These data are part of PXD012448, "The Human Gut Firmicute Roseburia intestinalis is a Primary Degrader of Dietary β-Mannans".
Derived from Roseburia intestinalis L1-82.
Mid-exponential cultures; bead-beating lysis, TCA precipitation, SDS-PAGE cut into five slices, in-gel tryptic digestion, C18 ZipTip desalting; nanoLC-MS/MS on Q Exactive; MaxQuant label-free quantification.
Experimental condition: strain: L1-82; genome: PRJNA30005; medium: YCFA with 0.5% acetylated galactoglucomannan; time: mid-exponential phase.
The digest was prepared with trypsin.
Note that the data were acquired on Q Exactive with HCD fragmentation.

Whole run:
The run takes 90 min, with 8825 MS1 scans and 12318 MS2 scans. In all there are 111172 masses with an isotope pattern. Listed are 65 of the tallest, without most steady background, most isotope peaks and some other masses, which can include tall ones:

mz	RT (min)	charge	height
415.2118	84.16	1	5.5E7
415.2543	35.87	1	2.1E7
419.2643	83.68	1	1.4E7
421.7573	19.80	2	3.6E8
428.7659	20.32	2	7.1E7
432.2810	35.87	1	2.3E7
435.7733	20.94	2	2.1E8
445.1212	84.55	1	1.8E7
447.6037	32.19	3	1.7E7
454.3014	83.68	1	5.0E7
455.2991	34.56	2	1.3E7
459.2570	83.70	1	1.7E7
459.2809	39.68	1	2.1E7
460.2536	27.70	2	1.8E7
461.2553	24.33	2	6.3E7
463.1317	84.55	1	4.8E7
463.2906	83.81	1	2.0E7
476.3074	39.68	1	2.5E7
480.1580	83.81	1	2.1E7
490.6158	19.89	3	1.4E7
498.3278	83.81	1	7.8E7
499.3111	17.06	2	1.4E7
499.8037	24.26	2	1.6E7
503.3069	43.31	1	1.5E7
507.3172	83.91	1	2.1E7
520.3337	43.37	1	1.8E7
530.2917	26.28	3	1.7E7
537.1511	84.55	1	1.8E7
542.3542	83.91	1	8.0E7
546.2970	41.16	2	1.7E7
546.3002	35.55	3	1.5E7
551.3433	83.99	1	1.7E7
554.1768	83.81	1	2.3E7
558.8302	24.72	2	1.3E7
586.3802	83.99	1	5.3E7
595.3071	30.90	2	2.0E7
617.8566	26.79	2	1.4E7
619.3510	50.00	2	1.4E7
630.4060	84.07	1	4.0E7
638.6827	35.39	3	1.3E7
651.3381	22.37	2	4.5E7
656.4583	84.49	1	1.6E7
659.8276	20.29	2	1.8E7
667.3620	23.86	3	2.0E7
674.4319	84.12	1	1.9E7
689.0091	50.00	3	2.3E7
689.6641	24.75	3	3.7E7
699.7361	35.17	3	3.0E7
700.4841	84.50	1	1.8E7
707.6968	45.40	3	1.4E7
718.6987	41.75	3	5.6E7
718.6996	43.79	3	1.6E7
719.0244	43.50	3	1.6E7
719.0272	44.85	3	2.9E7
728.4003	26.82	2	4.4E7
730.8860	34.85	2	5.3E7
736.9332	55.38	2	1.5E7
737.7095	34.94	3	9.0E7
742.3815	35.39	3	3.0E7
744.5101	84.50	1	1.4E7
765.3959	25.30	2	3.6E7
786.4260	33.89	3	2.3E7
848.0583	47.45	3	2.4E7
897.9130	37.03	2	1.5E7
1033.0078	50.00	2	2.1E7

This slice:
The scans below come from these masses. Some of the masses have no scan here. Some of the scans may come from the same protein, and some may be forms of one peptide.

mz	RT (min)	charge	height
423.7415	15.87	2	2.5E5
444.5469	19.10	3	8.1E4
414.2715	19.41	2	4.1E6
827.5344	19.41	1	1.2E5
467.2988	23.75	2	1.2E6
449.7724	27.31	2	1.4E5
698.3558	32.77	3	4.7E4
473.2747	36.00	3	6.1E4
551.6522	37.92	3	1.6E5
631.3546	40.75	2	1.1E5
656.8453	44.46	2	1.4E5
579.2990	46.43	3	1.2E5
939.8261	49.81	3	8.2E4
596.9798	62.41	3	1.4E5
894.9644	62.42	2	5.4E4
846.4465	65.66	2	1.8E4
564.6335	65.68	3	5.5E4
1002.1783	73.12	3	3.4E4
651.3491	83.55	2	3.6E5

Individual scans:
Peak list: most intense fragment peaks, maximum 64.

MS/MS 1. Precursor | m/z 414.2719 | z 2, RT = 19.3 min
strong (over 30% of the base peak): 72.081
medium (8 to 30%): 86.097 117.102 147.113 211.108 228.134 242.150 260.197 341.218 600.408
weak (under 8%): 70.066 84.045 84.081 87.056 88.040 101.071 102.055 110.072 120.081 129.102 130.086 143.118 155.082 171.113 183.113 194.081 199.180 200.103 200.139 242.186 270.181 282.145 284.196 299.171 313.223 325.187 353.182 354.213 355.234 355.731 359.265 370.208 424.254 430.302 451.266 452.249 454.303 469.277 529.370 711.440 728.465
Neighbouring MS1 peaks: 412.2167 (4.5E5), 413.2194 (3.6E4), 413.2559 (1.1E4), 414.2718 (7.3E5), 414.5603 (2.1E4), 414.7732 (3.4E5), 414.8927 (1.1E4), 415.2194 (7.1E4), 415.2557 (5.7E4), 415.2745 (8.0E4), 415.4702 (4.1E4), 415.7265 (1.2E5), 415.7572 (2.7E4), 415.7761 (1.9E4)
Plausible peptides: {"VAGINLLK": 0.85}
Protein: TadE-like protein (RIL182_03884, C7G5S7)
Fragment matches:
ion	m/z
imm. V	72.081
y5	600.408
imm. L/I	86.097
b3	228.134
y2	260.197
int AGI	242.150
y1	147.113
b4	341.218
y1-H2O	129.102
b2	171.113
imm. K-NH3	84.081
a4	313.223
y1-NH3	130.086
y7-NH3	711.440
a2	143.118
a3	200.139
y7	728.465
y2-H2O	242.186
imm. N	87.056
int INLL	454.303

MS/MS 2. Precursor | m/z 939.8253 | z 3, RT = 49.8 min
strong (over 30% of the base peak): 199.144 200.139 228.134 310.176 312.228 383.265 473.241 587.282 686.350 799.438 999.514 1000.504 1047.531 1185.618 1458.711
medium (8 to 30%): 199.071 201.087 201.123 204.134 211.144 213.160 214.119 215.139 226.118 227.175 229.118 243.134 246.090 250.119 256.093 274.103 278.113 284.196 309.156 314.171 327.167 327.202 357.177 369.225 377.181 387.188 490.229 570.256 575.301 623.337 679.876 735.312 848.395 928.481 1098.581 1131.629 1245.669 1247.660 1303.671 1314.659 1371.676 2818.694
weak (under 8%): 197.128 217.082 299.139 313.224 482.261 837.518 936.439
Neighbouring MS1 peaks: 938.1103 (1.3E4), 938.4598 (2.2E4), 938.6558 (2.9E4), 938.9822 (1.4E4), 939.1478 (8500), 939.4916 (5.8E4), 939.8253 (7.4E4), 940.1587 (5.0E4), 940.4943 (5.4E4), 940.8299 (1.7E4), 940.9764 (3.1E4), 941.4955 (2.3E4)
Plausible peptides: {"VVLAKPQTYMNLSGESVAELVNYYK isolated at M+1": 0.99}
Protein: Peptidyl-tRNA hydrolase (pth, C7G8C8)
Fragment matches:
ion	m/z
b2	199.144
y8	999.514
y4	587.282
b3	312.228
y2	310.176
b19-H2O++	1000.504
int AK	200.139
y3	473.241
y5	686.350
y6	799.438
b4	383.265
y13	1458.711
y10	1185.618
int NL	228.134
y7	928.481
b11	1245.669
y12	1371.676
y9	1098.581
b10	1131.629
int PQ	226.118
int EL	243.134
b12++	679.876
int PQT	327.167
int AEL	314.171
int EL-CO	215.139
int VL	213.160
int PQTYMN	735.312
int SGE	274.103
y4-NH3	570.256
int AE	201.087
int NY	278.113
int PQT-H2O	309.156
int LVN	327.202
int VN	214.119
y11	1314.659
int MN	246.090
b11++	623.337
int LS	201.123
int SGE-H2O	256.093
int ES-H2O	199.071
int VNY	377.181
int PQTY	490.229
int NY-CO	250.119
int LSGE	387.188
int VLA	284.196
int ES	217.082
b8	837.518
int LAK	313.224

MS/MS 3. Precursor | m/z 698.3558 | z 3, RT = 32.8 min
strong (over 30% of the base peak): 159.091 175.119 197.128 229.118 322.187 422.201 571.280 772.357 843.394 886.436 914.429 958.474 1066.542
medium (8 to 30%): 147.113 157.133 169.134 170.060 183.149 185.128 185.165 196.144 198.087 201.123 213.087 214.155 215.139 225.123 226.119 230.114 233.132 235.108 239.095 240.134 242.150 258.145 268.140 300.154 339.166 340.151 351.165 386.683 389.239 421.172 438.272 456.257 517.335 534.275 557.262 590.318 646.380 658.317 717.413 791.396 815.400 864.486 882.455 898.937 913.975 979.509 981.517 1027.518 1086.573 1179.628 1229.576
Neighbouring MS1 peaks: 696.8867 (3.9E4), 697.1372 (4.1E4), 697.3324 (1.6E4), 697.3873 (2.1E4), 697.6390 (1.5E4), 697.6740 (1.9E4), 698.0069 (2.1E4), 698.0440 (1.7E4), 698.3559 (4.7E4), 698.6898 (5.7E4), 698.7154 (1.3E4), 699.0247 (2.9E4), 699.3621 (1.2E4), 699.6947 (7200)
Plausible peptides: {"RGELDSNAALSDFAEKLEK": 0.99}
Protein: Isocitrate dehydrogenase [NADP] (ROSINTL182_09303, C7GH82)
Fragment matches:
ion	m/z
b7	772.357
b9	914.429
y9	1066.542
b8	843.394
b8++	422.201
int LD	229.118
b5	571.280
a9	886.436
y1	147.113
y8	979.509
int GEL	300.154
y10	1179.628
y7	864.486
a8	815.400
int LS	201.123
y6	717.413
y4	517.335
y2-H2O	258.145
b6	658.317
b7++	386.683
int AL	185.128
b4	456.257
int AL-CO	157.133
b10	1027.518
y3	389.239
b12	1229.576
int SDFA	421.172
y10++	590.318
y5	646.380

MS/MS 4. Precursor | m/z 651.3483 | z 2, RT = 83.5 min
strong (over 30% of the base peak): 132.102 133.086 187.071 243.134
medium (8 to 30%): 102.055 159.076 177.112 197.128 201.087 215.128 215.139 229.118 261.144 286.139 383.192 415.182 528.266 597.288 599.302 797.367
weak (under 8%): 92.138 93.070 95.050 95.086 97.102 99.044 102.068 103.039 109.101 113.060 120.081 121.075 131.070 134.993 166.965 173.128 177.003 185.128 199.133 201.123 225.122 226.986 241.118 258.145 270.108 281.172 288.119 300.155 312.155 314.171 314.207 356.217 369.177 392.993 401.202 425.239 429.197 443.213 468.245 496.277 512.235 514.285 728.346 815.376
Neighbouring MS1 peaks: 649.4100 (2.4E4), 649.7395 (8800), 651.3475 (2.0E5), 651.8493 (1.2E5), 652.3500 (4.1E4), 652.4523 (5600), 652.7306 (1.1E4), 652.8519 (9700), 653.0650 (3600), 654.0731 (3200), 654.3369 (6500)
Plausible peptides: {"DAVEIAESILEL": 0.99}
Protein: Oxidoreductase (ROSINTL182_05509, C7G6J5)
Fragment matches:
ion	m/z
y2-H2O	243.134
b2	187.071
y1	132.102
b4	415.182
b3	286.139
imm. E	102.055
a2	159.076
int VE	229.118
b5	528.266
y2	261.144
b6	599.302
int AE	201.087
b8-H2O	797.367
int SI	201.123
int AES-H2O	270.108
int EIA	314.171
b7	728.346
int AVE	300.155
int EIAE	443.213
b8	815.376
int SIL	314.207
a3	258.145
int AES	288.119
int SI-CO	173.128
int IA	185.128
int IAES	401.202
y3-H2O	356.217

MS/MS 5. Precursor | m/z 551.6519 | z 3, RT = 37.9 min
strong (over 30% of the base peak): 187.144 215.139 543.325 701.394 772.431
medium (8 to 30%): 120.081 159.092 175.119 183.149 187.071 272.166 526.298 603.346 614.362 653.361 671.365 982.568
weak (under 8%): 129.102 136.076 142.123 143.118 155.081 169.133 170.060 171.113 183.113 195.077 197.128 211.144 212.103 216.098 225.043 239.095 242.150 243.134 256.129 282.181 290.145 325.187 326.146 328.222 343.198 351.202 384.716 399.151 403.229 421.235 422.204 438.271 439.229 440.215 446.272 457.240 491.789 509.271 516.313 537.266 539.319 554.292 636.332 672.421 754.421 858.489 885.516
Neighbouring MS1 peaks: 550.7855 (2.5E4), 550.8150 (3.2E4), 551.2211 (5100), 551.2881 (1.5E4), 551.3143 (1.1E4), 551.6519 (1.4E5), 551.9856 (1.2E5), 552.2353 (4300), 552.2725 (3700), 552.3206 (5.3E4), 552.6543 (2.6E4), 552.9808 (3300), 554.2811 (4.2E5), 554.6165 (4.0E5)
Plausible peptides: {"ILNQLGITFLTYTR": 0.60}
Protein: Chorismate synthase (aroC, C7GAE4), if the peptide is right
Fragment matches:
ion	m/z
b9-H2O	982.568
y1	175.119
y5	653.361
imm. F	120.081
imm. Y	136.076
y5-NH3	636.332
y3	439.229
y3-NH3	422.204

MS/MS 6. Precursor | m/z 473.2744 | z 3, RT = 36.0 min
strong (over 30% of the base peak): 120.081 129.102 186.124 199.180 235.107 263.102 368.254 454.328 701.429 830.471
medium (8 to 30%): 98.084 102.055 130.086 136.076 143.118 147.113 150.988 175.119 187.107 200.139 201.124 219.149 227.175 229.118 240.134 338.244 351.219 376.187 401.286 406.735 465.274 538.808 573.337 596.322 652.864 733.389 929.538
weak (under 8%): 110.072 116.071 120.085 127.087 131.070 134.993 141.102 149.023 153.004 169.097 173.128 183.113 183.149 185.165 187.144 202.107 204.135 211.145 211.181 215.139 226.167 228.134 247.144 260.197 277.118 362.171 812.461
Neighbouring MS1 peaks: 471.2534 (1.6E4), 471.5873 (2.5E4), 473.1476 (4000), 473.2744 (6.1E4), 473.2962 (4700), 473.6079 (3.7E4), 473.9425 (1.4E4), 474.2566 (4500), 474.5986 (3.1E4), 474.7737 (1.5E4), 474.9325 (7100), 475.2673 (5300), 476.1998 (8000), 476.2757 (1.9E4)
Plausible peptides: {"ILDFVEKGDLIR": 0.99}
Protein: AbiEi antitoxin N-terminal domain-containing protein (RIL182_04053, C7G967)
Fragment matches:
ion	m/z
imm. F	120.081
a2	199.180
int DF	263.102
int DF-CO	235.107
y7	830.471
int KG	186.124
y6	701.429
y1	175.119
y5	573.337
y9++	538.808
int LD-CO	201.124
y10++	596.322
int LD	229.118
y3	401.286
b2	227.175
int LDF	376.187
int FV-CO	219.149
y11++	652.864
y8	929.538
y7-H2O++	406.735
y6++	351.219
y8++	465.274
imm. E	102.055
int DFV	362.171
int FV	247.144
y7-H2O	812.461

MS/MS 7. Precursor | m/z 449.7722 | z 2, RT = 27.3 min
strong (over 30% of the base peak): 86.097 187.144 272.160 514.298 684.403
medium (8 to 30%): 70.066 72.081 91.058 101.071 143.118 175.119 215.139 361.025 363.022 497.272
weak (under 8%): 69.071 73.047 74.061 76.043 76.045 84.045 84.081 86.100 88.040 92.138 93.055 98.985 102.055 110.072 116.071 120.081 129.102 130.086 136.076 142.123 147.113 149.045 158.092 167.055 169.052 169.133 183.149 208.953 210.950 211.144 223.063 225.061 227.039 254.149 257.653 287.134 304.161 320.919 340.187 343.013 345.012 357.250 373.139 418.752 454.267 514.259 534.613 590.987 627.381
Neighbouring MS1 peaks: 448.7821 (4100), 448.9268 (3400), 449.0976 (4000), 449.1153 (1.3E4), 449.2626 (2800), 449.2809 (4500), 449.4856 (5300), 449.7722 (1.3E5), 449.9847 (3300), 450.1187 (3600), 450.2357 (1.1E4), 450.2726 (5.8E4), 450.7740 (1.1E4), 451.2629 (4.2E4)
Plausible peptides: {"TLGIPIER": 0.99}
Protein: Xylulose kinase (xylB, C7GDQ9)
Fragment matches:
ion	m/z
a2	187.144
imm. L/I	86.097
y4	514.298
y6	684.403
b3	272.160
b2	215.139
y1	175.119
imm. P	70.066
y4-NH3	497.272
a1	74.061
y4++	257.653
imm. E-H2O	84.045
int IP-CO	183.149
int IP	211.144
int PIE	340.187
y5	627.381
imm. E	102.055
b3-H2O	254.149
y2	304.161
y2-NH3	287.134
y1-NH3	158.092

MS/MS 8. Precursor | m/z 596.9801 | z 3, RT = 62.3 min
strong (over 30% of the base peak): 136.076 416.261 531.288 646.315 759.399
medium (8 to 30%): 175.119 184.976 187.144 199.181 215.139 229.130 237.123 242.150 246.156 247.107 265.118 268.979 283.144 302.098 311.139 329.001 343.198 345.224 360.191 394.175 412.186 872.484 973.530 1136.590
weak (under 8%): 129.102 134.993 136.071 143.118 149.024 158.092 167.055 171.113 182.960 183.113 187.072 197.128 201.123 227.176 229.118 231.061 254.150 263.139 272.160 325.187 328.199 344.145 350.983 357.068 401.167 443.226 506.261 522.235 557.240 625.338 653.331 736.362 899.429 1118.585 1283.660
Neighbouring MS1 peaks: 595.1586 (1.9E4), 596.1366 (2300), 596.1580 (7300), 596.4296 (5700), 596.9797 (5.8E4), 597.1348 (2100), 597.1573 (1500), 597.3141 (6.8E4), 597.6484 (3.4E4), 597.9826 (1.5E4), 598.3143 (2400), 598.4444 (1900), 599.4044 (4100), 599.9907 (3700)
Plausible peptides: {"AGITYFYTLIDDAVAR": 0.99}
Protein: Isocitrate dehydrogenase [NADP] (ROSINTL182_09303, C7GH82)
Fragment matches:
ion	m/z
y6	646.315
y7	759.399
y4	416.261
y5	531.288
imm. Y	136.076
y1	175.119
int TY-CO	237.123
int TY	265.118
int YF-CO	283.144
y8	872.484
y3	345.224
int YF	311.139
y9	973.530
y2	246.156
int TYF-H2O	394.175
int IT	215.139
int IT-CO	187.144
int DDA	302.098
int TY-H2O	247.107
int LI-CO	199.181
int TYF	412.186
y10	1136.590
y2-NH3	229.130
b3	242.150
b4	343.198
int ID	229.118
b8-H2O	899.429
int GI-CO	143.118
b4-H2O	325.187
int IT-H2O	197.128
y1-NH3	158.092
int DD	231.061
b5	506.261
int DDAV	401.167
int GIT	272.160
int GIT-H2O	254.150
b6	653.331
y3-NH3	328.199
int GI	171.113
int LI	227.176
int ID-CO	201.123
int IDD	344.145
y11	1283.660
y10-H2O	1118.585
a6	625.338
int DA	187.072

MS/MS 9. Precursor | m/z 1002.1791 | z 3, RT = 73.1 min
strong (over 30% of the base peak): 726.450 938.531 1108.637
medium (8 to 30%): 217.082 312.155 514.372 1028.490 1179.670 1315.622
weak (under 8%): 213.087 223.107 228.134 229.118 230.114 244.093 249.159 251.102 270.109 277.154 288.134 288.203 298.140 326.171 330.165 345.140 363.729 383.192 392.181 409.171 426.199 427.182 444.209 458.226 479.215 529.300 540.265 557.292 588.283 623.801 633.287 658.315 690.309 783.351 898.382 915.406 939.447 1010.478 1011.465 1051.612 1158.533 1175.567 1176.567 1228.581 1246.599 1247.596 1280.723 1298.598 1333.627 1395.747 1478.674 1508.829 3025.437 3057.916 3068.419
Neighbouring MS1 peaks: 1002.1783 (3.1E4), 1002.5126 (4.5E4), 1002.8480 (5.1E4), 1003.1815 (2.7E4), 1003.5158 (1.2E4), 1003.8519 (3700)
Plausible peptides: {"QVSELNEDLFASYLDTAGIPDPDLLIR": 0.99}
Protein: Isoprenyl transferase (uppS, A0AAQ2Z7P2)
Fragment matches:
ion	m/z
y6	726.450
y8	938.531
y10	1108.637
y4	514.372
b9	1028.490
int SE	217.082
int SEL-H2O	312.155
b12-H2O	1315.622
y11	1179.670
b8	915.406
b4-NH3	427.182
b2	228.134
int PD	213.087
int SEL	330.165
b9-NH3	1011.465
int IPD	326.171
b5	557.292
int TAG	230.114
int YLD	392.181
y9	1051.612
int SY	251.102
int DTAG	345.140
int SY-CO	223.107
b10 isotope	1176.567
int YL	277.154
b11 isotope	1247.596
b12	1333.627
b4	444.209
b4-H2O	426.199
b3-NH3	298.140
y12	1280.723
b10	1175.567
b8-NH3	898.382
b9-H2O	1010.478
b11	1246.599
b5-NH3	540.265
y2	288.203
y13	1395.747
int YL-CO	249.159
int GIPD	383.192
int NE	244.093
b11-H2O	1228.581
y6++	363.729
b7-NH3	783.351
int SYLD	479.215
int DL	229.118
b10-NH3	1158.533
y14	1508.829
a5	529.300
b13-H2O	1478.674

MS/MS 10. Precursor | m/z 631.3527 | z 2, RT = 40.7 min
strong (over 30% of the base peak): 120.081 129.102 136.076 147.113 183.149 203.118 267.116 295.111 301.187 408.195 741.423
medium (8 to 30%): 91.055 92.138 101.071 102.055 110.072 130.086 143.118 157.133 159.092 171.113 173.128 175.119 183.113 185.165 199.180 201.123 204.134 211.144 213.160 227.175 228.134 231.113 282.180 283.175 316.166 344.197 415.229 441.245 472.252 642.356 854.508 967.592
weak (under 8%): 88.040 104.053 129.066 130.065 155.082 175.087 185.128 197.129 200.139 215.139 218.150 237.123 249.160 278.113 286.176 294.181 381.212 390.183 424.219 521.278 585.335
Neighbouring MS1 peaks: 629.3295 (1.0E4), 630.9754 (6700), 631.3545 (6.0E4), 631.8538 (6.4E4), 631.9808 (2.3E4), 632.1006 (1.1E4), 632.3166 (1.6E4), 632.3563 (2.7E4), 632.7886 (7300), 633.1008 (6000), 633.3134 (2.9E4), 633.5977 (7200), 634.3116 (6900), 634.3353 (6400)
Plausible peptides: {"M[Oxidation]FLIVGLGNPGK": 0.99}
Protein: Peptidyl-tRNA hydrolase (pth, C7G8C8)
Fragment matches:
ion	m/z
b3	408.195
y3	301.187
b2	295.111
a2	267.116
imm. F	120.081
y1-H2O	129.102
y8	741.423
y1	147.113
y7	642.356
int LI-CO	199.180
y9	854.508
b3-CH4SO	344.197
y1-NH3	130.086
y5	472.252
int GL-CO	143.118
y10	967.592
b2-CH4SO	231.113
int LI	227.175
y2	204.134
int IV	213.160
int GL	171.113
int IV-CO	185.165
y4	415.229
y3-H2O	283.175
int GLG	228.134
int PG	155.082
imm. M	104.053
b4	521.278
b3-H2O	390.183
y6	585.335

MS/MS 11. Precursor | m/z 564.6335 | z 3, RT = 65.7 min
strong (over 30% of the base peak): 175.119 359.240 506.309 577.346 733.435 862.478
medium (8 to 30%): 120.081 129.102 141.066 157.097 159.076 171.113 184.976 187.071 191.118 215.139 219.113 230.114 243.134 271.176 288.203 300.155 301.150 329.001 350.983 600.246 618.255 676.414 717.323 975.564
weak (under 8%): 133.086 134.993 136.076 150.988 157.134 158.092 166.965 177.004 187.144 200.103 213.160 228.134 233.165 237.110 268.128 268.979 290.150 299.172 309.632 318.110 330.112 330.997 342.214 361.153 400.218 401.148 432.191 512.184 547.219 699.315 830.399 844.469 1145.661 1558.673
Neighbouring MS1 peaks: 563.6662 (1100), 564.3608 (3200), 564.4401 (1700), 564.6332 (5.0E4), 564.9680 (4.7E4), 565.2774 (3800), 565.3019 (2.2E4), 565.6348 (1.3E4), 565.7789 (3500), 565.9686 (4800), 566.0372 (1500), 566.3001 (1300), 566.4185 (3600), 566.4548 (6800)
Plausible peptides: {"ADMTQAVLEGVAFALR": 0.99}
Protein: Xylulose kinase (xylB, C7GDQ9)
Fragment matches:
ion	m/z
y5	577.346
y4	506.309
y7	733.435
y8	862.478
y3	359.240
y1	175.119
imm. F	120.081
y9	975.564
b6	618.255
int GV-CO	129.102
b2	187.071
b7	717.323
int LE	243.134
y6	676.414
int TQ	230.114
y2	288.203
int LEG	300.155
int AF-CO	191.118
int TQA	301.150
b6-H2O	600.246
y2-NH3	271.176
int AF	219.113
int AV	171.113
a2	159.076
int GV	157.097
int LE-CO	215.139
int QAV	299.172
int TQAV	400.218
y3-NH3	342.214
b4-H2O	401.148
int AFA	290.150
b5	547.219
int GVA	228.134
int VL	213.160
y11	1145.661
y1-NH3	158.092
b7-H2O	699.315
y8-H2O	844.469
b3	318.110
int QA	200.103
int MTQ	361.153
int MTQA	432.191

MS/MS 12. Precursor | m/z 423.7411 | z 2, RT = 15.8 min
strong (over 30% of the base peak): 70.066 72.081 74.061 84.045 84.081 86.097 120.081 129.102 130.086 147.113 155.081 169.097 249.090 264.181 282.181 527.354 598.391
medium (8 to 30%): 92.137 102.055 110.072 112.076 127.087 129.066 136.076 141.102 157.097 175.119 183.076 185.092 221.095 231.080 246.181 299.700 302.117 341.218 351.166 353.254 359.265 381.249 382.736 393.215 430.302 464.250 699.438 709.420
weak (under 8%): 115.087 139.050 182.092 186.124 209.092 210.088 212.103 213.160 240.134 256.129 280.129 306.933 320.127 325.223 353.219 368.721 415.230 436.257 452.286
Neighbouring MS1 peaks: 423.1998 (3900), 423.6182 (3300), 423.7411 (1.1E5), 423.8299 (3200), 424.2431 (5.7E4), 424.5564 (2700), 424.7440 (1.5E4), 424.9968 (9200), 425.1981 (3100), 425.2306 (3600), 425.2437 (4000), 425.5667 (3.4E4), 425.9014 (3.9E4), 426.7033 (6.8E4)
Plausible peptides: {"M[Oxidation]TAPALVK": 0.99}
Protein: Large ribosomal subunit protein bL32 (rpmF, C7GEW8)
Fragment matches:
ion	m/z
y5	527.354
y1-H2O	129.102
imm. L/I	86.097
y1	147.113
imm. V	72.081
imm. P	70.066
imm. K-NH3	84.081
y5++	264.181
imm. T	74.061
b2	249.090
y1-NH3	130.086
y6	598.391
int AP	169.097
int PAL	282.181
y2	246.181
a2	221.095
y4	430.302
int PALV	381.249
y3	359.265
b2-CH4SO	185.092
y7	699.438
y6++	299.700
b3-H2O	302.117
int AP-CO	141.102
b2-H2O	231.080
y7-H2O++	341.218
b3	320.127
int APA	240.134
int APAL	353.219
precursor-NH3++	415.230
b3-CH4SO	256.129
int LV	213.160

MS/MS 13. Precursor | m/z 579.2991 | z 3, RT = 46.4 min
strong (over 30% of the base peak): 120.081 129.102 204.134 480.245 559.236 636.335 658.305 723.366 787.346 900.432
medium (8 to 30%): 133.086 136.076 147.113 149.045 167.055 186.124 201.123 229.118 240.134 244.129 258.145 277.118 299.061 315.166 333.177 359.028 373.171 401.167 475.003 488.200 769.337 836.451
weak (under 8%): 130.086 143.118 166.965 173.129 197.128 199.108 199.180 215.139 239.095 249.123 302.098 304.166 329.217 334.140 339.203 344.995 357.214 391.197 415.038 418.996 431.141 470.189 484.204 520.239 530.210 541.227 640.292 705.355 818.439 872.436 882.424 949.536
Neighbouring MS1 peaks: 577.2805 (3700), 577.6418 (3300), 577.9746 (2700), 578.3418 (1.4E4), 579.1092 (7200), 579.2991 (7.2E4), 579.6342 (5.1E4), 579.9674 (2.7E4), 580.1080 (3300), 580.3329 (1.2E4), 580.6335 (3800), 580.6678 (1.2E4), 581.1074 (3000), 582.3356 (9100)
Plausible peptides: {"KEDDAVEILSGVFEGK": 0.99}
Protein: Chorismate synthase (aroC, C7GAE4)
Fragment matches:
ion	m/z
b7	787.346
y7	723.366
y2	204.134
y6	636.335
b8	900.432
y4	480.245
imm. F	120.081
b5	559.236
b6	658.305
y1-H2O	129.102
y8	836.451
y3	333.177
y3-H2O	315.166
int SGV	244.129
int LS	201.123
b3	373.171
int FE	277.118
y1	147.113
y2-H2O	186.124
b2-H2O	240.134
b7-H2O	769.337
int DDAV	401.167
b4	488.200
b2	258.145
int VE	229.118
y9	949.536
a8	872.436
int EDDA	431.141
y7-H2O	705.355
b5-H2O	541.227
y1-NH3	130.086
b4-H2O	470.189
b6-H2O	640.292
int LS-CO	173.129
int GVF	304.166
y8-H2O	818.439
int DDA	302.098
int LSGV	357.214
b8-H2O	882.424
int FE-CO	249.123
int FEG	334.140
int SGVF	391.197

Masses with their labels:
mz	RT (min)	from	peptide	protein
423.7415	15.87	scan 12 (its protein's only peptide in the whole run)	M[Oxidation]TAPALVK	rpmF (rests on one peptide)
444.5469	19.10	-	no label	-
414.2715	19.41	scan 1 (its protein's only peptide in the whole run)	VAGINLLK	TadE-like protein (C7G5S7) (rests on one peptide)
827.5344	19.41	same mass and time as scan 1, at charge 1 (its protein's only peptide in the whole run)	VAGINLLK	TadE-like protein (C7G5S7) (rests on one peptide)
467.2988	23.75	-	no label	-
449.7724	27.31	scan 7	TLGIPIER	xylB
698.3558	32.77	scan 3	RGELDSNAALSDFAEKLEK	Isocitrate dehydrogenase [NADP] (C7GH82)
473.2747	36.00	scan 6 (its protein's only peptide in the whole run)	ILDFVEKGDLIR	AbiEi antitoxin N-terminal domain-containing protein (C7G967) (rests on one peptide)
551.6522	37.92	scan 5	ILNQLGITFLTYTR (uncertain)	aroC, if the peptide is right
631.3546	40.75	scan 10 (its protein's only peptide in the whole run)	M[Oxidation]FLIVGLGNPGK	pth (rests on one peptide)
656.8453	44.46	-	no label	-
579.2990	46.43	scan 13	KEDDAVEILSGVFEGK	aroC
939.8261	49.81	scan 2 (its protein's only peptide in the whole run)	VVLAKPQTYMNLSGESVAELVNYYK isolated at M+1	pth (rests on one peptide)
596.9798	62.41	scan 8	AGITYFYTLIDDAVAR	Isocitrate dehydrogenase [NADP] (C7GH82)
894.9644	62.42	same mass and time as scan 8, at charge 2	AGITYFYTLIDDAVAR	Isocitrate dehydrogenase [NADP] (C7GH82)
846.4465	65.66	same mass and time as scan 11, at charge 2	ADMTQAVLEGVAFALR	xylB
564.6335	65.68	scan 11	ADMTQAVLEGVAFALR	xylB
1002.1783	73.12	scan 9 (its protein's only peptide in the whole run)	QVSELNEDLFASYLDTAGIPDPDLLIR	uppS (rests on one peptide)
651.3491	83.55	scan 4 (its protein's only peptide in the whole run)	DAVEIAESILEL	Oxidoreductase (C7G6J5) (rests on one peptide)

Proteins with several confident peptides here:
- Scans 2 and 10: 2 peptides of Peptidyl-tRNA hydrolase (pth, C7G8C8). These scans cover residues 21-32 and 76-100 of its 212 residues.
- Scans 3 and 8: 2 peptides of Isocitrate dehydrogenase [NADP] (ROSINTL182_09303, C7GH82). These scans cover residues 252-267 and 352-370 of its 415 residues.
- Scans 7 and 11: 2 peptides of Xylulose kinase (xylB, C7GDQ9). These scans cover residues 361-376 and 384-391 of its 489 residues.